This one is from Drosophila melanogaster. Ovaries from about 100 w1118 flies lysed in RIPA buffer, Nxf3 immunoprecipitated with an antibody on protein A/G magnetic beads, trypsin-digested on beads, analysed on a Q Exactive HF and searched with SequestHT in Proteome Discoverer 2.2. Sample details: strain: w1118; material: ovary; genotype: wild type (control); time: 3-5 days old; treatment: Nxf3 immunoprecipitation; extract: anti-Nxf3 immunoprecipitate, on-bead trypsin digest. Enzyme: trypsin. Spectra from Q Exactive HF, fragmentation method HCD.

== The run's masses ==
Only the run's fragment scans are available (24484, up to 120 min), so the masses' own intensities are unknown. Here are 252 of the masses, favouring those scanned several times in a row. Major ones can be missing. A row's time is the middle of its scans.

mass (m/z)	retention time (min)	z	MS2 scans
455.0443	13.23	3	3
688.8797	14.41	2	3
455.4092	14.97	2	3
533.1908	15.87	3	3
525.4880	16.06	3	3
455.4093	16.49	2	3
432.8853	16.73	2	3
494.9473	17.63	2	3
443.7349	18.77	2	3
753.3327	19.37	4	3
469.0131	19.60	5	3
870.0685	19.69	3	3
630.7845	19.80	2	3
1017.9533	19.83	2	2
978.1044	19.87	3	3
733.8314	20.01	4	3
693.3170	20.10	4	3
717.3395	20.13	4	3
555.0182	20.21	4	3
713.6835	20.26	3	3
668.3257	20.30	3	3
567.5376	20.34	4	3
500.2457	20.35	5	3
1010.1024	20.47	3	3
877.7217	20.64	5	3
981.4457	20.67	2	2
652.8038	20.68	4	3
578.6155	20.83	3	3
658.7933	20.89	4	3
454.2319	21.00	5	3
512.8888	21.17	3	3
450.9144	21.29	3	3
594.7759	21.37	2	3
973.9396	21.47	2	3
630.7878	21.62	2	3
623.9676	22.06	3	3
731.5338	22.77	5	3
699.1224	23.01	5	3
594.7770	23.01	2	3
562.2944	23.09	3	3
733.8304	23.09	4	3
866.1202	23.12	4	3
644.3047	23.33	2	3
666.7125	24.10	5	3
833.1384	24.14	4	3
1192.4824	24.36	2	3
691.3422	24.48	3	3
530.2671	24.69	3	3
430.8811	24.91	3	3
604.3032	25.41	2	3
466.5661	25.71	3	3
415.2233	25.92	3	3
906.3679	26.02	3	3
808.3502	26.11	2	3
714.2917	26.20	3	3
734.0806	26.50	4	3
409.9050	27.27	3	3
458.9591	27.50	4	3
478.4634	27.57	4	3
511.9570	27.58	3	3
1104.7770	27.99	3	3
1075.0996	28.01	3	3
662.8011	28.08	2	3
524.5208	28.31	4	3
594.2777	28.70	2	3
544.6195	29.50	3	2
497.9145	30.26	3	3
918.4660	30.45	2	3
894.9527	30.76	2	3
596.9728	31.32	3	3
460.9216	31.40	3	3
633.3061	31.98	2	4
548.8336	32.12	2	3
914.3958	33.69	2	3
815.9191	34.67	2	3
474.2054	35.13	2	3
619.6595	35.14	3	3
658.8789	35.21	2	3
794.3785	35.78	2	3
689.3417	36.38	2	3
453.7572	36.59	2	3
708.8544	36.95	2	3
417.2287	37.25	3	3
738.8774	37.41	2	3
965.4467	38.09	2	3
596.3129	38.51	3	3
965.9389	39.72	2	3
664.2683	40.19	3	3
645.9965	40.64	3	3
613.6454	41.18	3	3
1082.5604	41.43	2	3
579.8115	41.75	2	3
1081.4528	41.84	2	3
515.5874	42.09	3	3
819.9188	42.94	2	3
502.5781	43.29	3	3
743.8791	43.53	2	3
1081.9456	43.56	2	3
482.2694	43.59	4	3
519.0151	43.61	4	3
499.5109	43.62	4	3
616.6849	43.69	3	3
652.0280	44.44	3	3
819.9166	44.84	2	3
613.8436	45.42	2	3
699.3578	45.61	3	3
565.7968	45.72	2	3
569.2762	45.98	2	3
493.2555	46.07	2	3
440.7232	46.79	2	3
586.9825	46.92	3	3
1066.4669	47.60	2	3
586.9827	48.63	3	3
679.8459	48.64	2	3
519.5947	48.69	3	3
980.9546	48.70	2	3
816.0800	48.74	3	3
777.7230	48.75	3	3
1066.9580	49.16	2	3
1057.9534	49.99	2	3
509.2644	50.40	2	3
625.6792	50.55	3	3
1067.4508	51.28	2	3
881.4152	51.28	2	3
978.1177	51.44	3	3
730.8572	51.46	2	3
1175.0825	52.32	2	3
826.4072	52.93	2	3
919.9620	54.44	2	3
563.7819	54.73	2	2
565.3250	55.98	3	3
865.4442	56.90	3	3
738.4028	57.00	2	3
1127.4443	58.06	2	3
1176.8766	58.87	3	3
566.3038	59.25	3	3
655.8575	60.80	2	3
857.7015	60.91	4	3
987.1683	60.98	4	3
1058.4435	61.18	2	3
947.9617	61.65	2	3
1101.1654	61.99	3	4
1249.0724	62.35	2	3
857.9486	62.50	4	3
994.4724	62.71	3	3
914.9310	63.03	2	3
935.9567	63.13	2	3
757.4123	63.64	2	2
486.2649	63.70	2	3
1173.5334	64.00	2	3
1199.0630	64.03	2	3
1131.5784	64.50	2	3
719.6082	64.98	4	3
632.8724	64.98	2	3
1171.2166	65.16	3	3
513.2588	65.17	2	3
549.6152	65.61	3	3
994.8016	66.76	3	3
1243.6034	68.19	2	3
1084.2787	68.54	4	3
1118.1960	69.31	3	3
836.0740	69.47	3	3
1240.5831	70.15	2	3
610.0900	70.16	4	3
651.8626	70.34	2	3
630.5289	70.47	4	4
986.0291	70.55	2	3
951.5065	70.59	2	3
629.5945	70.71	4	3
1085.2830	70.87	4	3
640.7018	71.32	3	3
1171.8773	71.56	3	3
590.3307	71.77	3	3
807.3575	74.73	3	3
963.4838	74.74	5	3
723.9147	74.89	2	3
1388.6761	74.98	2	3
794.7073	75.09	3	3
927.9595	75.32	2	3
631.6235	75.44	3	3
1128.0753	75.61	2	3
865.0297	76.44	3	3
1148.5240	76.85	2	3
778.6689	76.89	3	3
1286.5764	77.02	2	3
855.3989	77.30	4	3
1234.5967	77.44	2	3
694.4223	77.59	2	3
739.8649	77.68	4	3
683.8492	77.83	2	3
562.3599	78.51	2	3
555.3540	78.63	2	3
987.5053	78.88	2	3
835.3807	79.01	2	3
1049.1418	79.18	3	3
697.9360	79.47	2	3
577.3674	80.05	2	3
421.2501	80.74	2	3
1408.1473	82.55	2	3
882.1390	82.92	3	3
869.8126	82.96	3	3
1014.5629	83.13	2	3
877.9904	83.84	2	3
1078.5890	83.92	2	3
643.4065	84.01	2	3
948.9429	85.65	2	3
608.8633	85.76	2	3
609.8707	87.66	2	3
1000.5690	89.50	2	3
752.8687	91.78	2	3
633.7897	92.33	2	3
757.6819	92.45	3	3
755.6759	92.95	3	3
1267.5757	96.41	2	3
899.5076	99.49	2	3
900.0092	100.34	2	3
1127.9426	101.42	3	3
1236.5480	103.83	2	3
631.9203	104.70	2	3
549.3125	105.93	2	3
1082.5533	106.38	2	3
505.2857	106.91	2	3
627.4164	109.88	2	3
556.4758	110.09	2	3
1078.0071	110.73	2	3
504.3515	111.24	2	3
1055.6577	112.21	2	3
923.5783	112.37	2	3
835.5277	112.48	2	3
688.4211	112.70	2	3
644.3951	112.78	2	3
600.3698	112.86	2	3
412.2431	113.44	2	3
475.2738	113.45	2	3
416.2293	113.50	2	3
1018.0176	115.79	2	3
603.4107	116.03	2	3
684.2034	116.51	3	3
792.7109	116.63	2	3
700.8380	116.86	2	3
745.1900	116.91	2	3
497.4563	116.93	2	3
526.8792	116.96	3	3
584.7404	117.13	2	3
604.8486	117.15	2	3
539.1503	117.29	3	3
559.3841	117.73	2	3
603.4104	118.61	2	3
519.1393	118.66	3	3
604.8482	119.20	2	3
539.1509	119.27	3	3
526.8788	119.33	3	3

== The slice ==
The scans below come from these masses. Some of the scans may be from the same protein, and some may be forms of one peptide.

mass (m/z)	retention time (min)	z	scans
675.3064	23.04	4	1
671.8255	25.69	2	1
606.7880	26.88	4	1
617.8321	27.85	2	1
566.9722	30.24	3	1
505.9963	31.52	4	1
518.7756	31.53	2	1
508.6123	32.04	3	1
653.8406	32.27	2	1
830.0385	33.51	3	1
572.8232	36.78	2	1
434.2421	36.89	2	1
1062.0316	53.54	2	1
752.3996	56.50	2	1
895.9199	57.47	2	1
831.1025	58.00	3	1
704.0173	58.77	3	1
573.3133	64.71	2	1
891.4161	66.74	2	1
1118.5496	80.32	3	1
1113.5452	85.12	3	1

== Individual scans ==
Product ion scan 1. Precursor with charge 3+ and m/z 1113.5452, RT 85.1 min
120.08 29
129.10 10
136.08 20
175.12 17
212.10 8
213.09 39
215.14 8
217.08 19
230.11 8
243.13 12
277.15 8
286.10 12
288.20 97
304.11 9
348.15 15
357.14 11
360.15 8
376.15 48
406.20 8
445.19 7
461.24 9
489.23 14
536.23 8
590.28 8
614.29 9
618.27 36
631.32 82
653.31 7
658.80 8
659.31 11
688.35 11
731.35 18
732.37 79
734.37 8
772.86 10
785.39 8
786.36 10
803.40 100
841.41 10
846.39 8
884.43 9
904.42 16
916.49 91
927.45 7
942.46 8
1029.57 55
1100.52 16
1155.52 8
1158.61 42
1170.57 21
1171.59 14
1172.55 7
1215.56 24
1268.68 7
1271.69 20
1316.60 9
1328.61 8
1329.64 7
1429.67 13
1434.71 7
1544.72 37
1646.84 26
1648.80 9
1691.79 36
Matched peaks:
175.12,y1
288.20,y2
631.32,y5
732.37,y6
803.40,y7
916.49,y8
1029.57,y9
1158.61,y10
1271.69,y11
1646.84,y14
217.08,b2
304.11,b3
904.42,b8
1100.52,b10
1215.56,b11
1316.60,b12
658.80,b12++
1544.72,b14
772.86,b14++
1691.79,b15
846.39,b15++
614.29,y5-NH3
785.39,y7-H2O
286.10,b3-H2O
357.14,b4-H2O
213.09,int(PD)
215.14,int(TI)
243.13,int(LE)
277.15,int(YL)
360.15,int(DFP)
376.15,int(PDY)
406.20,int(YLE)
445.19,int(DTID)
489.23,int(PDYL)
618.27,int(PDYLE)
731.35,int(PDYLEI)
120.08,imm(F)
136.08,imm(Y)
659.31,b12++ M+1
Candidate sequences:
- TDSAPFREPVDTIDFPDYLEIIATPMDLR at M+1: very high, 99%

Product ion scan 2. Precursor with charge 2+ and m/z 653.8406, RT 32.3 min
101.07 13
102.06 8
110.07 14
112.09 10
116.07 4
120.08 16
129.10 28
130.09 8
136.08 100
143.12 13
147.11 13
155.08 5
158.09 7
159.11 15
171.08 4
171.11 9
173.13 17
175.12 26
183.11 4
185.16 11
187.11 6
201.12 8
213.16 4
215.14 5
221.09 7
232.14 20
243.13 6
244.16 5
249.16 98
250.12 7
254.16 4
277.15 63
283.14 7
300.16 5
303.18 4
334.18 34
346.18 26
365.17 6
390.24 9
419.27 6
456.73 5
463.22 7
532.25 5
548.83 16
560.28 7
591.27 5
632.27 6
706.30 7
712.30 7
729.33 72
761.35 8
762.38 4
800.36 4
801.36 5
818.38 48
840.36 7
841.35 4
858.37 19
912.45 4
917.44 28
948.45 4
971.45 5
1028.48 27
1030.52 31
Matched peaks:
175.12,y1
232.14,y2
532.25,y5
761.35,y7
818.38,y8
917.44,y9
1030.52,y10
277.15,b2
390.24,b3
158.09,y1-NH3
800.36,y8-H2O
249.16,a2
185.16,int(IV-CO)
213.16,int(IV)
101.07,imm(Q)
112.09,imm(R-NH3)
136.08,imm(Y)
Candidate sequences:
- YIIVGTQQGDGR: very high, 99%
Further peaks fit a co-eluting peptide: IYGIEPGNDGNR/2 at m/z 652.82, with b3 334.18, y3 346.18, y6 632.27, y7 729.33, y8 858.37, y9 971.45, y10 1028.48

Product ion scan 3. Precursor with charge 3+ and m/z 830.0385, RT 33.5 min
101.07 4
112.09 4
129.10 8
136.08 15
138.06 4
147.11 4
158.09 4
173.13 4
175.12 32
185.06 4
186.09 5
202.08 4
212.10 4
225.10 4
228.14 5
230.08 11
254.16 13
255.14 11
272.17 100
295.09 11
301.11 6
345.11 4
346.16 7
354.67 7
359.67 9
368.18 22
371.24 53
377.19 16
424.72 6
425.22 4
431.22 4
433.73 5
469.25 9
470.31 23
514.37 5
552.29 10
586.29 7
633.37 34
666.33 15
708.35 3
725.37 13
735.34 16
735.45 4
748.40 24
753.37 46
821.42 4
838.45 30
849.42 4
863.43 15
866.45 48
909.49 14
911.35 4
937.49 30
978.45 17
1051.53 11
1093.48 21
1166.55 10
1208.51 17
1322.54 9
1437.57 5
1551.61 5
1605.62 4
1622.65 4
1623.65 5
Matched peaks:
175.12,y1
272.17,y2
371.24,y3
470.31,y4
633.37,y5
748.40,y6
863.43,y7
978.45,y8
1093.48,y9
1208.51,y10
1437.57,y12
1551.61,y13
1622.65,y14
254.16,b2
552.29,b5
666.33,b6
753.37,b7
377.19,b7++
866.45,b8
433.73,b8++
937.49,b9
469.25,b9++
1051.53,b10
1166.55,b11
158.09,y1-NH3
255.14,y2-NH3
1605.62,y14-NH3
368.18,b7-H2O++
849.42,b8-NH3
424.72,b8-H2O++
725.37,a7
838.45,a8
909.49,a9
186.09,int(AN)
202.08,int(SN)
230.08,int(ND)
301.11,int(AND)
345.11,int(DND)
112.09,imm(R-NH3)
136.08,imm(Y)
1623.65,y14 M+1
Candidate sequences:
- RPPSNNSIANDNDDDDDYVVPR: very high, 99%

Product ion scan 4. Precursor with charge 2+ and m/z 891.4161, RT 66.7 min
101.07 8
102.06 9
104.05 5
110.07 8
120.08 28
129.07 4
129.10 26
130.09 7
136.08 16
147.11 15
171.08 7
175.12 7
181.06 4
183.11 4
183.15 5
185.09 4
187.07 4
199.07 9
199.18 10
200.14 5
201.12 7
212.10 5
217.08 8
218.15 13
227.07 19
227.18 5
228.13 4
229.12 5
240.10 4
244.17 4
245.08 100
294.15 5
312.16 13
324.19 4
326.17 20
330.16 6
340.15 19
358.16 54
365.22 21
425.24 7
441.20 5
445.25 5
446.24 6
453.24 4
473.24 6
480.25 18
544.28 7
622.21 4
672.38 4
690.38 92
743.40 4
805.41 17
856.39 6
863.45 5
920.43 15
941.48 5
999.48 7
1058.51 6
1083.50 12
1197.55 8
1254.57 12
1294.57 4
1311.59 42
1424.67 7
Matched peaks:
147.11,y1
218.15,y2
365.22,y3
480.25,y4
690.38,y6
805.41,y7
920.43,y8
1083.50,y9
1197.55,y10
1254.57,y11
1311.59,y12
1424.67,y13
245.08,b2
358.16,b3
129.10,y1-H2O
130.09,y1-NH3
200.14,y2-H2O
201.12,y2-NH3
1294.57,y12-NH3
227.07,b2-H2O
340.15,b3-H2O
453.24,b4-H2O
102.06,a1
217.08,a2
330.16,a3
199.18,int(LL-CO)
227.18,int(LL)
228.13,int(LGG)
229.12,int(DL)
326.17,int(DPL)
441.20,int(DDPL)
473.24,int(PLDF)
544.28,int(PLDFA)
120.08,imm(F)
136.08,imm(Y)
Candidate sequences:
- EDLLGGNYDDPLDFAK: very high, 99%

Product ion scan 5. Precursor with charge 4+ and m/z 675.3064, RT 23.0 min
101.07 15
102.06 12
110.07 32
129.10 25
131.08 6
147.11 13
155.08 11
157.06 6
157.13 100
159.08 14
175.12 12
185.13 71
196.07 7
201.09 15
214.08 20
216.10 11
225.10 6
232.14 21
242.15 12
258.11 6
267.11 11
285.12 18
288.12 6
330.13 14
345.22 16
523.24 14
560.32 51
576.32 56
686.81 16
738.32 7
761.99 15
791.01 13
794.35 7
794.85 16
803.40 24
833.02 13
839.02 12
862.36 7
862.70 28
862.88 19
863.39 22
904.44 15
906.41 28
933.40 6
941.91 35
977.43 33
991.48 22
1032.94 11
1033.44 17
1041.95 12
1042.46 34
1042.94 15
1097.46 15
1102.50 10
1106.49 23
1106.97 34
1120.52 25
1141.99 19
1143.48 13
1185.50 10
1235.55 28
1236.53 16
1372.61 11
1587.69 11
Matched peaks:
175.12,y1
232.14,y2
345.22,y3
560.32,y5
803.40,y7
904.44,y8
991.48,y9
1120.52,y10
1235.55,y11
1372.61,y12
686.81,y12++
1587.69,y14
794.35,y14++
862.88,y15++
906.41,y16++
941.91,y17++
977.43,y18++
1041.95,y19++
1106.49,y20++
1141.99,y21++
1185.50,y22++
862.36,y25+++
185.13,b2
242.15,b3
1102.50,y10-H2O
933.40,y17-NH3++
1032.94,y19-H2O++
1033.44,y19-NH3++
1097.46,y20-H2O++
157.13,a2
131.08,int(SA-CO)
159.08,int(SA)
201.09,int(AE)
216.10,int(SQ)
225.10,int(SH)
288.12,int(SAE)
330.13,int(AEE)
101.07,imm(Q)
102.06,imm(E)
110.07,imm(H)
863.39,y15++ M+1
Candidate sequences:
- IAGSSAEEAASHSQHDESTQDSQIGR: very high, 99%

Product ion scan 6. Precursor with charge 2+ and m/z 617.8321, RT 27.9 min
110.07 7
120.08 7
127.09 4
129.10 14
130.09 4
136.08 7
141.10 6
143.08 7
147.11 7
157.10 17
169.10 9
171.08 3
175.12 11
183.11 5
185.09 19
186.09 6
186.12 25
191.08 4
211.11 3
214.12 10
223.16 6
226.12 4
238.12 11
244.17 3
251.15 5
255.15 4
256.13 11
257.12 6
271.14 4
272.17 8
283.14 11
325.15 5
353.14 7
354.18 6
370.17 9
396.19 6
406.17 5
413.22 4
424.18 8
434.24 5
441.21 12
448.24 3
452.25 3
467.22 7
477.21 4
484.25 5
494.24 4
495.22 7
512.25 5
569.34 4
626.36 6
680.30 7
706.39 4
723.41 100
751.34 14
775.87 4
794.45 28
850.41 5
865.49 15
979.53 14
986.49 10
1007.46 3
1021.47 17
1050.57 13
Matched peaks:
175.12,y1
272.17,y2
569.34,y5
626.36,y6
723.41,y7
794.45,y8
865.49,y9
979.53,y10
1050.57,y11
185.09,b2
256.13,b3
370.17,b4
441.21,b5
512.25,b6
850.41,b10
255.15,y2-NH3
706.39,y7-NH3
238.12,b3-H2O
353.14,b4-NH3
424.18,b5-NH3
494.24,b6-H2O
495.22,b6-NH3
157.10,a2
413.22,a5
484.25,a6
141.10,int(PA-CO)
143.08,int(AA)
169.10,int(PA)
186.09,int(AN)
226.12,int(APG)
257.12,int(ANA)
283.14,int(PAN)
354.18,int(PANA)
452.25,int(PGPSL)
Candidate sequences:
- SPANAAPGPSLPR: very high, 99%

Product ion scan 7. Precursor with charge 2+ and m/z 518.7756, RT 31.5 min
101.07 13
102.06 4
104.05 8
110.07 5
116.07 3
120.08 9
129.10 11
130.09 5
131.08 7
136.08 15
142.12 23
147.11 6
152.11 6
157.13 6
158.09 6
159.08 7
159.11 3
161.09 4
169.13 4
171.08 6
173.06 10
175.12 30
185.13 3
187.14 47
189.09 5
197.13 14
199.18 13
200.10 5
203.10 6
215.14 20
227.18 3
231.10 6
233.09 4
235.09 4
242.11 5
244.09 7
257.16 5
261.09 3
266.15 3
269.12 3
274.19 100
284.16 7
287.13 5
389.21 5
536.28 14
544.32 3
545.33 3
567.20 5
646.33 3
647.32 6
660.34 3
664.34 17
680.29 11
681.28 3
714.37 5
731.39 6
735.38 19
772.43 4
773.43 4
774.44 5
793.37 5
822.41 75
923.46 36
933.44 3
Matched peaks:
175.12,y1
274.19,y2
389.21,y3
536.28,y4
664.34,y5
735.38,y6
822.41,y7
923.46,y8
215.14,b2
158.09,y1-NH3
257.16,y2-NH3
646.33,y5-H2O
647.32,y5-NH3
197.13,b2-H2O
284.16,b3-H2O
187.14,a2
131.08,int(SA-CO)
159.08,int(SA)
161.09,int(TS-CO)
171.08,int(TS-H2O)
189.09,int(TS)
200.10,int(AQ)
269.12,int(SAQ-H2O)
287.13,int(SAQ)
101.07,imm(Q)
120.08,imm(F)
Candidate sequences:
- ITSAQFDVR: very high, 99%

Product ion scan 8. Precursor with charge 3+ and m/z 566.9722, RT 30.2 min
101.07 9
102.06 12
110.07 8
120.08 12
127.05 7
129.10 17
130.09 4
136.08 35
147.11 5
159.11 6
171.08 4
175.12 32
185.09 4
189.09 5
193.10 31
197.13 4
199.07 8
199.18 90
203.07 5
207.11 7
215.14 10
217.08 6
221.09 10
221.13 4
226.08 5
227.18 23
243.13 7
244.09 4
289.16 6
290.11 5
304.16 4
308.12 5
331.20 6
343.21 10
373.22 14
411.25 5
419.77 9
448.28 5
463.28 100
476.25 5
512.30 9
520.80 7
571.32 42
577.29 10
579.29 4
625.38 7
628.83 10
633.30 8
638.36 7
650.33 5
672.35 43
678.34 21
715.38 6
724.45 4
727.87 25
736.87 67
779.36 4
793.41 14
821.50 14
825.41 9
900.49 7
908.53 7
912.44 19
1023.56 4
Matched peaks:
175.12,y1
373.22,y3
419.77,y7++
463.28,y8++
520.80,y9++
571.32,y10++
628.83,y11++
672.35,y12++
736.87,y13++
793.41,y14++
227.18,b2
512.30,y4-NH3
625.38,y5-NH3
724.45,y6-NH3
821.50,y7-NH3
411.25,y7-NH3++
908.53,y8-NH3
1023.56,y9-NH3
727.87,y13-H2O++
199.18,a2
185.09,int(SP)
189.09,int(ES-CO)
197.13,int(PV)
199.07,int(ES-H2O)
203.07,int(SD)
215.14,int(IE-CO)
217.08,int(ES)
243.13,int(IE)
102.06,imm(E)
Candidate sequences:
- IIESDTDSPVIRPTR: very high, 99%
Further peaks fit a co-eluting peptide: GYSFTTTAER/2 at m/z 566.77, with b2 221.09, y2 304.16, b3 308.12, y4 476.25, y5 577.29, y6 678.34, y7 825.41, y8 912.44

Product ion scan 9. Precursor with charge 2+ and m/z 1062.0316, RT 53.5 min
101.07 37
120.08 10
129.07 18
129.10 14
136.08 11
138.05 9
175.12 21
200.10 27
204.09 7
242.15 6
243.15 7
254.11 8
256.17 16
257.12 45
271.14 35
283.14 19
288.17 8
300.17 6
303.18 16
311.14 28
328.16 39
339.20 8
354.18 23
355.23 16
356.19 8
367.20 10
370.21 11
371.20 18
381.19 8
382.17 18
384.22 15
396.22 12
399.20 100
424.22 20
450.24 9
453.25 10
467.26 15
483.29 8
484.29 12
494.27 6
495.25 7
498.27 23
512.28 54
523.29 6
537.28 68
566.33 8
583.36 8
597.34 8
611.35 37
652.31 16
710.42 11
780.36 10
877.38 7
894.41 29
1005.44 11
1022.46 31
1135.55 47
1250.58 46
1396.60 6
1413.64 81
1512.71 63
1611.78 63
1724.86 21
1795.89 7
Matched peaks:
175.12,y1
303.18,y2
450.24,y3
537.28,y4
652.31,y5
780.36,y6
894.41,y7
1022.46,y8
1135.55,y9
1250.58,y10
1413.64,y11
1512.71,y12
1611.78,y13
1724.86,y14
1795.89,y15
129.07,b2
257.12,b3
328.16,b4
399.20,b5
512.28,b6
611.35,b7
710.42,b8
877.38,y7-NH3
1005.44,y8-NH3
1396.60,y11-NH3
311.14,b4-NH3
381.19,b5-H2O
382.17,b5-NH3
494.27,b6-H2O
101.07,a2
300.17,a4
371.20,a5
484.29,a6
583.36,a7
200.10,int(AQ)
242.15,int(IQ)
256.17,int(AAI)
271.14,int(AQA)
355.23,int(AAIV)
356.19,int(IQN)
384.22,int(QAAI)
120.08,imm(F)
136.08,imm(Y)
Candidate sequences:
- GAQAAIVVYDIQNQDSFQR: very high, 99%

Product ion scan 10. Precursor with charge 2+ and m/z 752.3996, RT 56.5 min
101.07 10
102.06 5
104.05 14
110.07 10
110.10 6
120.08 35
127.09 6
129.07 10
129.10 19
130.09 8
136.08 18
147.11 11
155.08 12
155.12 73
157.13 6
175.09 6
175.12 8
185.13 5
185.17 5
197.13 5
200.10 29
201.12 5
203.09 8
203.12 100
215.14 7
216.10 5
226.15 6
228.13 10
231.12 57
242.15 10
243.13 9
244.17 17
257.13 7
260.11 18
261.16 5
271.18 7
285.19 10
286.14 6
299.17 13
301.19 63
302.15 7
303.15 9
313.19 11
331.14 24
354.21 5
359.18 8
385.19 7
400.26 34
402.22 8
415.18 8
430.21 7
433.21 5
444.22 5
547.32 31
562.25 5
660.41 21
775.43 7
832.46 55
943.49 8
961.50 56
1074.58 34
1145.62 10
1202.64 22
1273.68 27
Matched peaks:
147.11,y1
244.17,y2
301.19,y3
400.26,y4
547.32,y5
660.41,y6
775.43,y7
832.46,y8
961.50,y9
1074.58,y10
1145.62,y11
1202.64,y12
1273.68,y13
231.12,b2
302.15,b3
359.18,b4
430.21,b5
129.10,y1-H2O
130.09,y1-NH3
226.15,y2-H2O
943.49,y9-H2O
203.12,a2
402.22,a5
101.07,int(AG-CO)
127.09,int(GP-CO)
129.07,int(AG)
155.08,int(GP)
157.13,int(AL-CO)
175.09,int(MA-CO)
185.13,int(AL)
200.10,int(AGA)
203.09,int(MA)
215.14,int(LE-CO)
242.15,int(GAL)
243.13,int(LE)
260.11,int(MAG)
261.16,int(IF)
286.14,int(GDI)
313.19,int(AGAL)
331.14,int(MAGA)
415.18,int(LEGD)
433.21,int(GDIF)
102.06,imm(E)
104.05,imm(M)
120.08,imm(F)
Candidate sequences:
- VMAGALEGDIFVGPK: very high, 99%

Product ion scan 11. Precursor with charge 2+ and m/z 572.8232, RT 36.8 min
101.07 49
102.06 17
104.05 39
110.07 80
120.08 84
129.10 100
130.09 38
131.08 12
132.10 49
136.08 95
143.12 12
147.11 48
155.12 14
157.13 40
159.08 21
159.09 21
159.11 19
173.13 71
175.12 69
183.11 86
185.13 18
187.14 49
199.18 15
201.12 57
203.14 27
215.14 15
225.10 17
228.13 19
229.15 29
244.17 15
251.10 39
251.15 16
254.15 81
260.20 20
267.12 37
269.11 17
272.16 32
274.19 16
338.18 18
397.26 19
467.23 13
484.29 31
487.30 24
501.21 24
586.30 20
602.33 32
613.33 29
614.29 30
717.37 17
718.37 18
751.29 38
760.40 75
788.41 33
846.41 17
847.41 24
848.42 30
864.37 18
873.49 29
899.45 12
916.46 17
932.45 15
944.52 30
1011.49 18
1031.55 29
Matched peaks:
147.11,y1
260.20,y2
397.26,y3
484.29,y4
613.33,y5
760.40,y6
873.49,y7
944.52,y8
1031.55,y9
201.12,b2
272.16,b3
129.10,y1-H2O
130.09,y1-NH3
183.11,b2-H2O
254.15,b3-H2O
173.13,a2
244.17,a3
338.18,int(SHI)
467.23,int(ESHI)
501.21,int(FESH)
102.06,imm(E)
110.07,imm(H)
120.08,imm(F)
Candidate sequences:
- LSALFESHIK: very high, 99%

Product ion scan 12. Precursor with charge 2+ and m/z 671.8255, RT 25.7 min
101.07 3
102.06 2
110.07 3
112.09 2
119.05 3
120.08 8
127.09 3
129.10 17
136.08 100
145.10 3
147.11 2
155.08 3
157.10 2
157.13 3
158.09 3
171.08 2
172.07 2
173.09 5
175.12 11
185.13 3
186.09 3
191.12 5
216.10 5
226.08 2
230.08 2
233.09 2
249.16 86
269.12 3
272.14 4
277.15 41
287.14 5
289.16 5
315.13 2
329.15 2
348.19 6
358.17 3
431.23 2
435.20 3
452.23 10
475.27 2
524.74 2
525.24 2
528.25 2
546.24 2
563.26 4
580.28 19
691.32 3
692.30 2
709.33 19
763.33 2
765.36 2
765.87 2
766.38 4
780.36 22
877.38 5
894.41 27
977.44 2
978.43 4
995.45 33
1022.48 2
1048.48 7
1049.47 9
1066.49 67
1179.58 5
Matched peaks:
175.12,y1
289.16,y2
452.23,y3
580.28,y4
709.33,y5
780.36,y6
894.41,y7
995.45,y8
1066.49,y9
1179.58,y10
277.15,b2
348.19,b3
158.09,y1-NH3
272.14,y2-NH3
435.20,y3-NH3
563.26,y4-NH3
691.32,y5-H2O
692.30,y5-NH3
763.33,y6-NH3
877.38,y7-NH3
977.44,y8-H2O
978.43,y8-NH3
1048.48,y9-H2O
1049.47,y9-NH3
524.74,y9-H2O++
431.23,b4-H2O
249.16,a2
145.10,int(AT-CO)
155.08,int(AT-H2O)
157.13,int(LA-CO)
173.09,int(AT)
185.13,int(LA)
186.09,int(NA)
216.10,int(TN)
269.12,int(ATN-H2O)
287.14,int(ATN)
315.13,int(NAE)
358.17,int(ATNA)
101.07,imm(Q)
102.06,imm(E)
112.09,imm(R-NH3)
136.08,imm(Y)
525.24,y9-H2O++ M+1
Candidate sequences:
- YLATNAEQYNR: very high, 99%

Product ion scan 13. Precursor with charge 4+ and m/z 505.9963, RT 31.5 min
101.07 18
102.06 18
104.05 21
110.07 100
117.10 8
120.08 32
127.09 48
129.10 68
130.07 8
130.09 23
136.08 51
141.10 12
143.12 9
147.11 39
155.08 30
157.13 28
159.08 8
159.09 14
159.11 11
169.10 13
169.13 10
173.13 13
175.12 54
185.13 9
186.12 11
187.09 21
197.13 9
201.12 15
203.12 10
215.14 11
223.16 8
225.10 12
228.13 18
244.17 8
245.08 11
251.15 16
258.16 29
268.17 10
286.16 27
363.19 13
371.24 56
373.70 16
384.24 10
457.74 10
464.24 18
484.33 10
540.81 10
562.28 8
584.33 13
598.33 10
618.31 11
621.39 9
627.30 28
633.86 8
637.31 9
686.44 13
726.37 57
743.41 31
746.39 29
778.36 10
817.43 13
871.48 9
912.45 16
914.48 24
Matched peaks:
175.12,y1
371.24,y3
186.12,y3++
484.33,y4
621.39,y5
871.48,y7
562.28,y9++
102.06,imm(E)
110.07,imm(H)
136.08,imm(Y)
Candidate sequences:
- TSSHLGAENDHSYHLPVR at M+1: moderate, 65%
- TSSHLGAEN[+0.9840]DHSYHLPVR: very low, 10%
- other: very low, 25%

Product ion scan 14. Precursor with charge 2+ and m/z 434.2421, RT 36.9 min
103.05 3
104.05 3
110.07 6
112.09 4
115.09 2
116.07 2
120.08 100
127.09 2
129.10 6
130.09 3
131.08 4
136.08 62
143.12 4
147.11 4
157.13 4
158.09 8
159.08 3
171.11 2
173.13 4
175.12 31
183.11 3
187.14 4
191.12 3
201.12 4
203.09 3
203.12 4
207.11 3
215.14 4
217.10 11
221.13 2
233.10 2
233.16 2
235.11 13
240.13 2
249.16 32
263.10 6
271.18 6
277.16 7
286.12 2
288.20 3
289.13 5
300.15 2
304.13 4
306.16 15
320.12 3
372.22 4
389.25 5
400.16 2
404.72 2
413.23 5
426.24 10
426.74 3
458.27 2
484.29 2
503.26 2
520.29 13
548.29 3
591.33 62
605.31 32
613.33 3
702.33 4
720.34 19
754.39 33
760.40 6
Matched peaks:
175.12,y1
288.20,y2
389.25,y3
520.29,y4
591.33,y5
754.39,y6
277.16,b2
158.09,y1-NH3
271.18,y2-NH3
372.22,y3-NH3
503.26,y4-NH3
249.16,a2
187.14,int(TL-CO)
203.09,int(AM)
207.11,int(YA-CO)
215.14,int(TL)
233.10,int(MT)
235.11,int(YA)
286.12,int(AMT-H2O)
304.13,int(AMT)
104.05,imm(M)
112.09,imm(R-NH3)
136.08,imm(Y)
Candidate sequences:
- IYAMTLR: very high, 99%

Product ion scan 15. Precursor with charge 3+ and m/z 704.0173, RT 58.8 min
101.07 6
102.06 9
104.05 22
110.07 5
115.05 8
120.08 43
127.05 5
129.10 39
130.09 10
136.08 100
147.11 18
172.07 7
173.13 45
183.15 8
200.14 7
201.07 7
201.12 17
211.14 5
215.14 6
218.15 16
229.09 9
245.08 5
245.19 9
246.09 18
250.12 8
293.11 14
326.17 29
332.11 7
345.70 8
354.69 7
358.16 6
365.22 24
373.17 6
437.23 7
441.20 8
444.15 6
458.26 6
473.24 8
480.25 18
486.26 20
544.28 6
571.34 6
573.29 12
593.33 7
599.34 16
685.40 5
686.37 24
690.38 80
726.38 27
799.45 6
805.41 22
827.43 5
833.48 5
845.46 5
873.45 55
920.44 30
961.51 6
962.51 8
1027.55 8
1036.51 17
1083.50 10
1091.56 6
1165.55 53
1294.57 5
Relative to scan 4, the neutral mass is about 328.21 Da heavier. Recurring here: that scan's y1, y2, y3, y4, y6, y7, y8 and y9. Moved by the same mass: that scan's b2 to 573.29 (b5 here), b3 to 686.37 (b6 here).
Matched peaks:
147.11,y1
218.15,y2
365.22,y3
480.25,y4
593.33,y5
690.38,y6
345.70,y6++
805.41,y7
920.44,y8
1083.50,y9
201.12,b2
458.26,b4
573.29,b5
686.37,b6
799.45,b7
1027.55,b10
129.10,y1-H2O
130.09,y1-NH3
200.14,y2-H2O
1294.57,y12-NH3
173.13,a2
115.05,int(GG)
172.07,int(GN)
183.15,int(PL-CO)
211.14,int(PL)
229.09,int(GGN)
245.08,int(ED)
326.17,int(DPL)
358.16,int(EDL)
373.17,int(KED)
441.20,int(DDPL)
473.24,int(PLDF)
486.26,int(KEDL)
544.28,int(PLDFA)
102.06,imm(E)
120.08,imm(F)
136.08,imm(Y)
Candidate sequences:
- TVKEDLLGGNYDDPLDFAK: very high, 99%

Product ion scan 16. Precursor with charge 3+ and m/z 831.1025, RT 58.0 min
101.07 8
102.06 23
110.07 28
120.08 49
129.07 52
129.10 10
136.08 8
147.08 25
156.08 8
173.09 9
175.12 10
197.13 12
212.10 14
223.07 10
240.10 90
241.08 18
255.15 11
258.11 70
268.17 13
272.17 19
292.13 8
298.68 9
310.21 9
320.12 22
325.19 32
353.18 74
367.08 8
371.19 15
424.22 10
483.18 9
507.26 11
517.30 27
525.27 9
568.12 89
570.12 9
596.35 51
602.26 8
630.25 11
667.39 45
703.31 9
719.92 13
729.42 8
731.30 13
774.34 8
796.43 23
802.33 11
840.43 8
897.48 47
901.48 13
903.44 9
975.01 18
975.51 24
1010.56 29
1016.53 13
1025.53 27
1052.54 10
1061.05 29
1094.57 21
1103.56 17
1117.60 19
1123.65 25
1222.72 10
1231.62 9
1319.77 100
Matched peaks:
175.12,y1
272.17,y2
596.35,y5
298.68,y5++
667.39,y6
796.43,y7
897.48,y8
1010.56,y9
1123.65,y10
1222.72,y11
1319.77,y12
901.48,y16++
975.01,y17++
1025.53,y18++
1061.05,y19++
1117.60,y20++
258.11,b2
371.19,b3
255.15,y2-NH3
719.92,y13-H2O++
1016.53,y18-H2O++
1052.54,y19-NH3++
240.10,b2-H2O
241.08,b2-NH3
353.18,b3-H2O
424.22,b4-H2O
525.27,b5-H2O
102.06,a1
173.09,int(AT)
197.13,int(PV)
212.10,int(NP)
310.21,int(PVL)
325.19,int(PLN)
483.18,int(TEDH)
101.07,imm(Q)
110.07,imm(H)
120.08,imm(F)
975.51,y17++ M+1
Candidate sequences:
- EQLATFTEDHPVLLTEAPLNPR: very high, 99%

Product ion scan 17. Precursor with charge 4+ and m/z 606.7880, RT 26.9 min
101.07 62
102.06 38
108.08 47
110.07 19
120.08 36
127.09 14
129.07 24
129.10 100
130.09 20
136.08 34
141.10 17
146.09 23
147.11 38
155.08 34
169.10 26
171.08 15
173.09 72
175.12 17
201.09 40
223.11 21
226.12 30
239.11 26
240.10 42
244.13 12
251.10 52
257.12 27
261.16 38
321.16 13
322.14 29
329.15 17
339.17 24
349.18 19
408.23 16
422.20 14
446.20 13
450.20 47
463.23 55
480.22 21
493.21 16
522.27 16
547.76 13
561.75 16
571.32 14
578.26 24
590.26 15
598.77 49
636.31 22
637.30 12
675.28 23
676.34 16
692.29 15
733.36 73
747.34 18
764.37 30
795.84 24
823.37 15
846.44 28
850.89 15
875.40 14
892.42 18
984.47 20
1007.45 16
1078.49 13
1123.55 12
Matched peaks:
175.12,y1
349.18,y3
463.23,y4
676.34,y6
733.36,y7
846.44,y8
1123.55,y10
850.89,y15++
984.47,y18++
201.09,b2
329.15,b3
446.20,y4-NH3
173.09,a2
101.07,imm(Q)
102.06,imm(E)
110.07,imm(H)
136.08,imm(Y)
Candidate sequences:
- AEQQPAVSTHDHNYLGNVNSSR: very high, 99%

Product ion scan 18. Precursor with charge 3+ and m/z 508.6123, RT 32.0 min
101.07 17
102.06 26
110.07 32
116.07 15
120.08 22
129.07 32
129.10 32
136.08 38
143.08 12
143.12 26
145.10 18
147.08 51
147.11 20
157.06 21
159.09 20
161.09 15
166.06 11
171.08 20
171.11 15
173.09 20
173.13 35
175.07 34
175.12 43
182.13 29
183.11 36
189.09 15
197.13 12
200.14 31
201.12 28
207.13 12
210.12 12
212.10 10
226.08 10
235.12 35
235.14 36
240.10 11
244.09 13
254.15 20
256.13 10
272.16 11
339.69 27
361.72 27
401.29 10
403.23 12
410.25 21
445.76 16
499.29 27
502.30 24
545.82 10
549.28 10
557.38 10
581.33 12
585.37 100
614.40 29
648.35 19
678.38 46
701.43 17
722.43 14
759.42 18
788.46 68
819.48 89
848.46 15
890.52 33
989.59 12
Matched peaks:
175.12,y1
585.37,y5
722.43,y6
361.72,y6++
819.48,y7
410.25,y7++
890.52,y8
445.76,y8++
989.59,y9
545.82,y10++
175.07,b2
157.06,b2-H2O
244.09,b3-H2O
147.08,a2
254.15,int(ATV-H2O)
272.16,int(ATV)
110.07,imm(H)
Candidate sequences:
- SSSTATVAPHPLSLR: very high, 99%

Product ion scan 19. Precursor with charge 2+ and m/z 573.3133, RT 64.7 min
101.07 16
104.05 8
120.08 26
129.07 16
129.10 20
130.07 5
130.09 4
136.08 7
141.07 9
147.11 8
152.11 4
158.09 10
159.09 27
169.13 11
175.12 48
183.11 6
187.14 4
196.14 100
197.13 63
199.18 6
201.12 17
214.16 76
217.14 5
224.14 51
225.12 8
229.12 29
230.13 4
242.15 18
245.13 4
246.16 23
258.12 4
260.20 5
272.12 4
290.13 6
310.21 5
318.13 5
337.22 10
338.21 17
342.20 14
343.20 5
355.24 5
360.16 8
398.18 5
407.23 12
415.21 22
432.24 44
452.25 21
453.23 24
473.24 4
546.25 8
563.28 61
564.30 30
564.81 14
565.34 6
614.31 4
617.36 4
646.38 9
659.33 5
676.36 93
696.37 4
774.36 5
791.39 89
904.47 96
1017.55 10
Matched peaks:
175.12,y1
246.16,y2
432.24,y3
563.28,y4
676.36,y5
791.39,y6
904.47,y7
1017.55,y8
242.15,b2
355.24,b3
158.09,y1-NH3
415.21,y3-NH3
546.25,y4-NH3
659.33,y5-NH3
774.36,y6-NH3
224.14,b2-H2O
225.12,b2-NH3
337.22,b3-H2O
338.21,b3-NH3
452.25,b4-H2O
453.23,b4-NH3
696.37,b6-H2O
101.07,a1
214.16,a2
201.12,int(LD-CO)
217.14,int(LM-CO)
229.12,int(LD)
230.13,int(WA-CO)
245.13,int(LM)
258.12,int(WA)
290.13,int(MW-CO)
318.13,int(MW)
342.20,int(LLD)
360.16,int(DLM)
104.05,imm(M)
159.09,imm(W)
Candidate sequences:
- QLLDLMWAR: very high, 99%

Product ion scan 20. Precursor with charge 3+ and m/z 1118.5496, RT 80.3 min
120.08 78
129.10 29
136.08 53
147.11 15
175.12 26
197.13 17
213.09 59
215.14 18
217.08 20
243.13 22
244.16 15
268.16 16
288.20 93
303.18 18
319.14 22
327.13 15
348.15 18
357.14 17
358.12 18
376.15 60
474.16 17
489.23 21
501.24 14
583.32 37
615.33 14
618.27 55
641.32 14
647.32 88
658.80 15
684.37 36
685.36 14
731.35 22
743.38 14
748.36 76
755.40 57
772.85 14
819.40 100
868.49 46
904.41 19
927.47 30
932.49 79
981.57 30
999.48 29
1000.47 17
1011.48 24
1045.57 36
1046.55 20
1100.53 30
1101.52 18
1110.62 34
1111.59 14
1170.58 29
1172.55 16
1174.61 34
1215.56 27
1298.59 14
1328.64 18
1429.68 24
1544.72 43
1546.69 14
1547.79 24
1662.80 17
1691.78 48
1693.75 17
Matched peaks:
175.12,y1
288.20,y2
647.32,y5
748.36,y6
819.40,y7
932.49,y8
1045.57,y9
1174.61,y10
217.08,b2
904.41,b8
501.24,b9++
1100.53,b10
1215.56,b11
658.80,b12++
1429.68,b13
1544.72,b14
772.85,b14++
1691.78,b15
583.32,y5-CH4SO
684.37,y6-CH4SO
755.40,y7-CH4SO
868.49,y8-CH4SO
981.57,y9-CH4SO
1547.79,y13-H2O
357.14,b4-H2O
1298.59,b12-H2O
197.13,int(PV)
213.09,int(PD)
215.14,int(TI)
243.13,int(LE)
376.15,int(PDY)
489.23,int(PDYL)
618.27,int(PDYLE)
641.32,int(PVDTID)
120.08,imm(F)
136.08,imm(Y)
Candidate sequences:
- TDSAPFREPVDTIDFPDYLEIIATPM[+15.9949]DLR: very high, 98%

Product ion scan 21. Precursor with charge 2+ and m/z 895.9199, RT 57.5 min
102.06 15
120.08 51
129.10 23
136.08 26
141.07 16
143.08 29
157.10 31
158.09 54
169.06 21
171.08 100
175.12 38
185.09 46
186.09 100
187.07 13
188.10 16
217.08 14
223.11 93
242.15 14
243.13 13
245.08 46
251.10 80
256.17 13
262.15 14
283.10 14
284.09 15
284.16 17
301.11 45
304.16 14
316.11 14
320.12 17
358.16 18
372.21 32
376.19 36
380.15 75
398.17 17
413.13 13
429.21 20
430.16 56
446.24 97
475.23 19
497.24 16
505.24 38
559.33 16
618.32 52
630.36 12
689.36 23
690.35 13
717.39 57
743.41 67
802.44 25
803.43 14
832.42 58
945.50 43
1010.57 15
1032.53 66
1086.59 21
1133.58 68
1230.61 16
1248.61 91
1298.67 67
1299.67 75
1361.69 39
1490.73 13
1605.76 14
Matched peaks:
175.12,y1
262.15,y2
376.19,y3
505.24,y4
618.32,y5
717.39,y6
832.42,y7
945.50,y8
1032.53,y9
1133.58,y10
1248.61,y11
1361.69,y12
1490.73,y13
1605.76,y14
186.09,b2
301.11,b3
430.16,b4
1230.61,y11-H2O
169.06,b2-NH3
283.10,b3-H2O
284.09,b3-NH3
413.13,b4-NH3
158.09,a2
187.07,int(AD)
217.08,int(DT)
243.13,int(EL)
245.08,int(DE)
316.11,int(ADE)
358.16,int(DEL)
102.06,imm(E)
Candidate sequences:
- NADELDTSLDVLENSR: high, 90%

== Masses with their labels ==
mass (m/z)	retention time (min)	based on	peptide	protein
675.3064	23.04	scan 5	IAGSSAEEAASHSQHDESTQDSQIGR	BRWD3
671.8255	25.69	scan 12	YLATNAEQYNR	BRWD3
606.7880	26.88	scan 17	AEQQPAVSTHDHNYLGNVNSSR	BRWD3
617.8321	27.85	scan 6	SPANAAPGPSLPR	BRWD3
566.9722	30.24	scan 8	IIESDTDSPVIRPTR	BRWD3
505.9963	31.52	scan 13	TSSHLGAENDHSYHLPVR at M+1 (uncertain)	BRWD3, if the peptide is right
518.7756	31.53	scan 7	ITSAQFDVR	BRWD3
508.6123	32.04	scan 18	SSSTATVAPHPLSLR	BRWD3
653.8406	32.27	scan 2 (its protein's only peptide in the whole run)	YIIVGTQQGDGR	mahj (rests on one peptide)
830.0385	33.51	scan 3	RPPSNNSIANDNDDDDDYVVPR	BRWD3
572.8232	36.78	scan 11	LSALFESHIK	BRWD3
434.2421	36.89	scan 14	IYAMTLR	BRWD3
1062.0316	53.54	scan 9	GAQAAIVVYDIQNQDSFQR	Rab5
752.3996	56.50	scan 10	VMAGALEGDIFVGPK	Arp1
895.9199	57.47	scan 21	NADELDTSLDVLENSR	BRWD3
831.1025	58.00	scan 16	EQLATFTEDHPVLLTEAPLNPR	Arp1
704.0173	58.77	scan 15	TVKEDLLGGNYDDPLDFAK	BRWD3
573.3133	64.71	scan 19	QLLDLMWAR	BRWD3
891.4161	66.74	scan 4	EDLLGGNYDDPLDFAK	BRWD3
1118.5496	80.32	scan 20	TDSAPFREPVDTIDFPDYLEIIATPM[+15.9949]DLR	BRWD3
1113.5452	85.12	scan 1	TDSAPFREPVDTIDFPDYLEIIATPMDLR at M+1	BRWD3

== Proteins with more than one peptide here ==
- Scans 1, 3, 4, 5, 6, 7, 8, 11, 12, 14, 15, 17, 18, 19, 20 and 21: 15 peptides of BRWD3 (BRWD3, Q9VC96). These scans cover residues 1269-1288, 1382-1438, 1458-1474, 1689-1701, 1706-1731, 1793-1807, 1908-1922, 1952-1973, 1985-2000 and 2112-2133 of its 2232 residues. Scan 13 may belong here too.
- Scans 10 and 16: 2 peptides of Actin-related protein 1 (Arp1, P45889). These scans cover residues 47-61 and 97-118 of its 376 residues.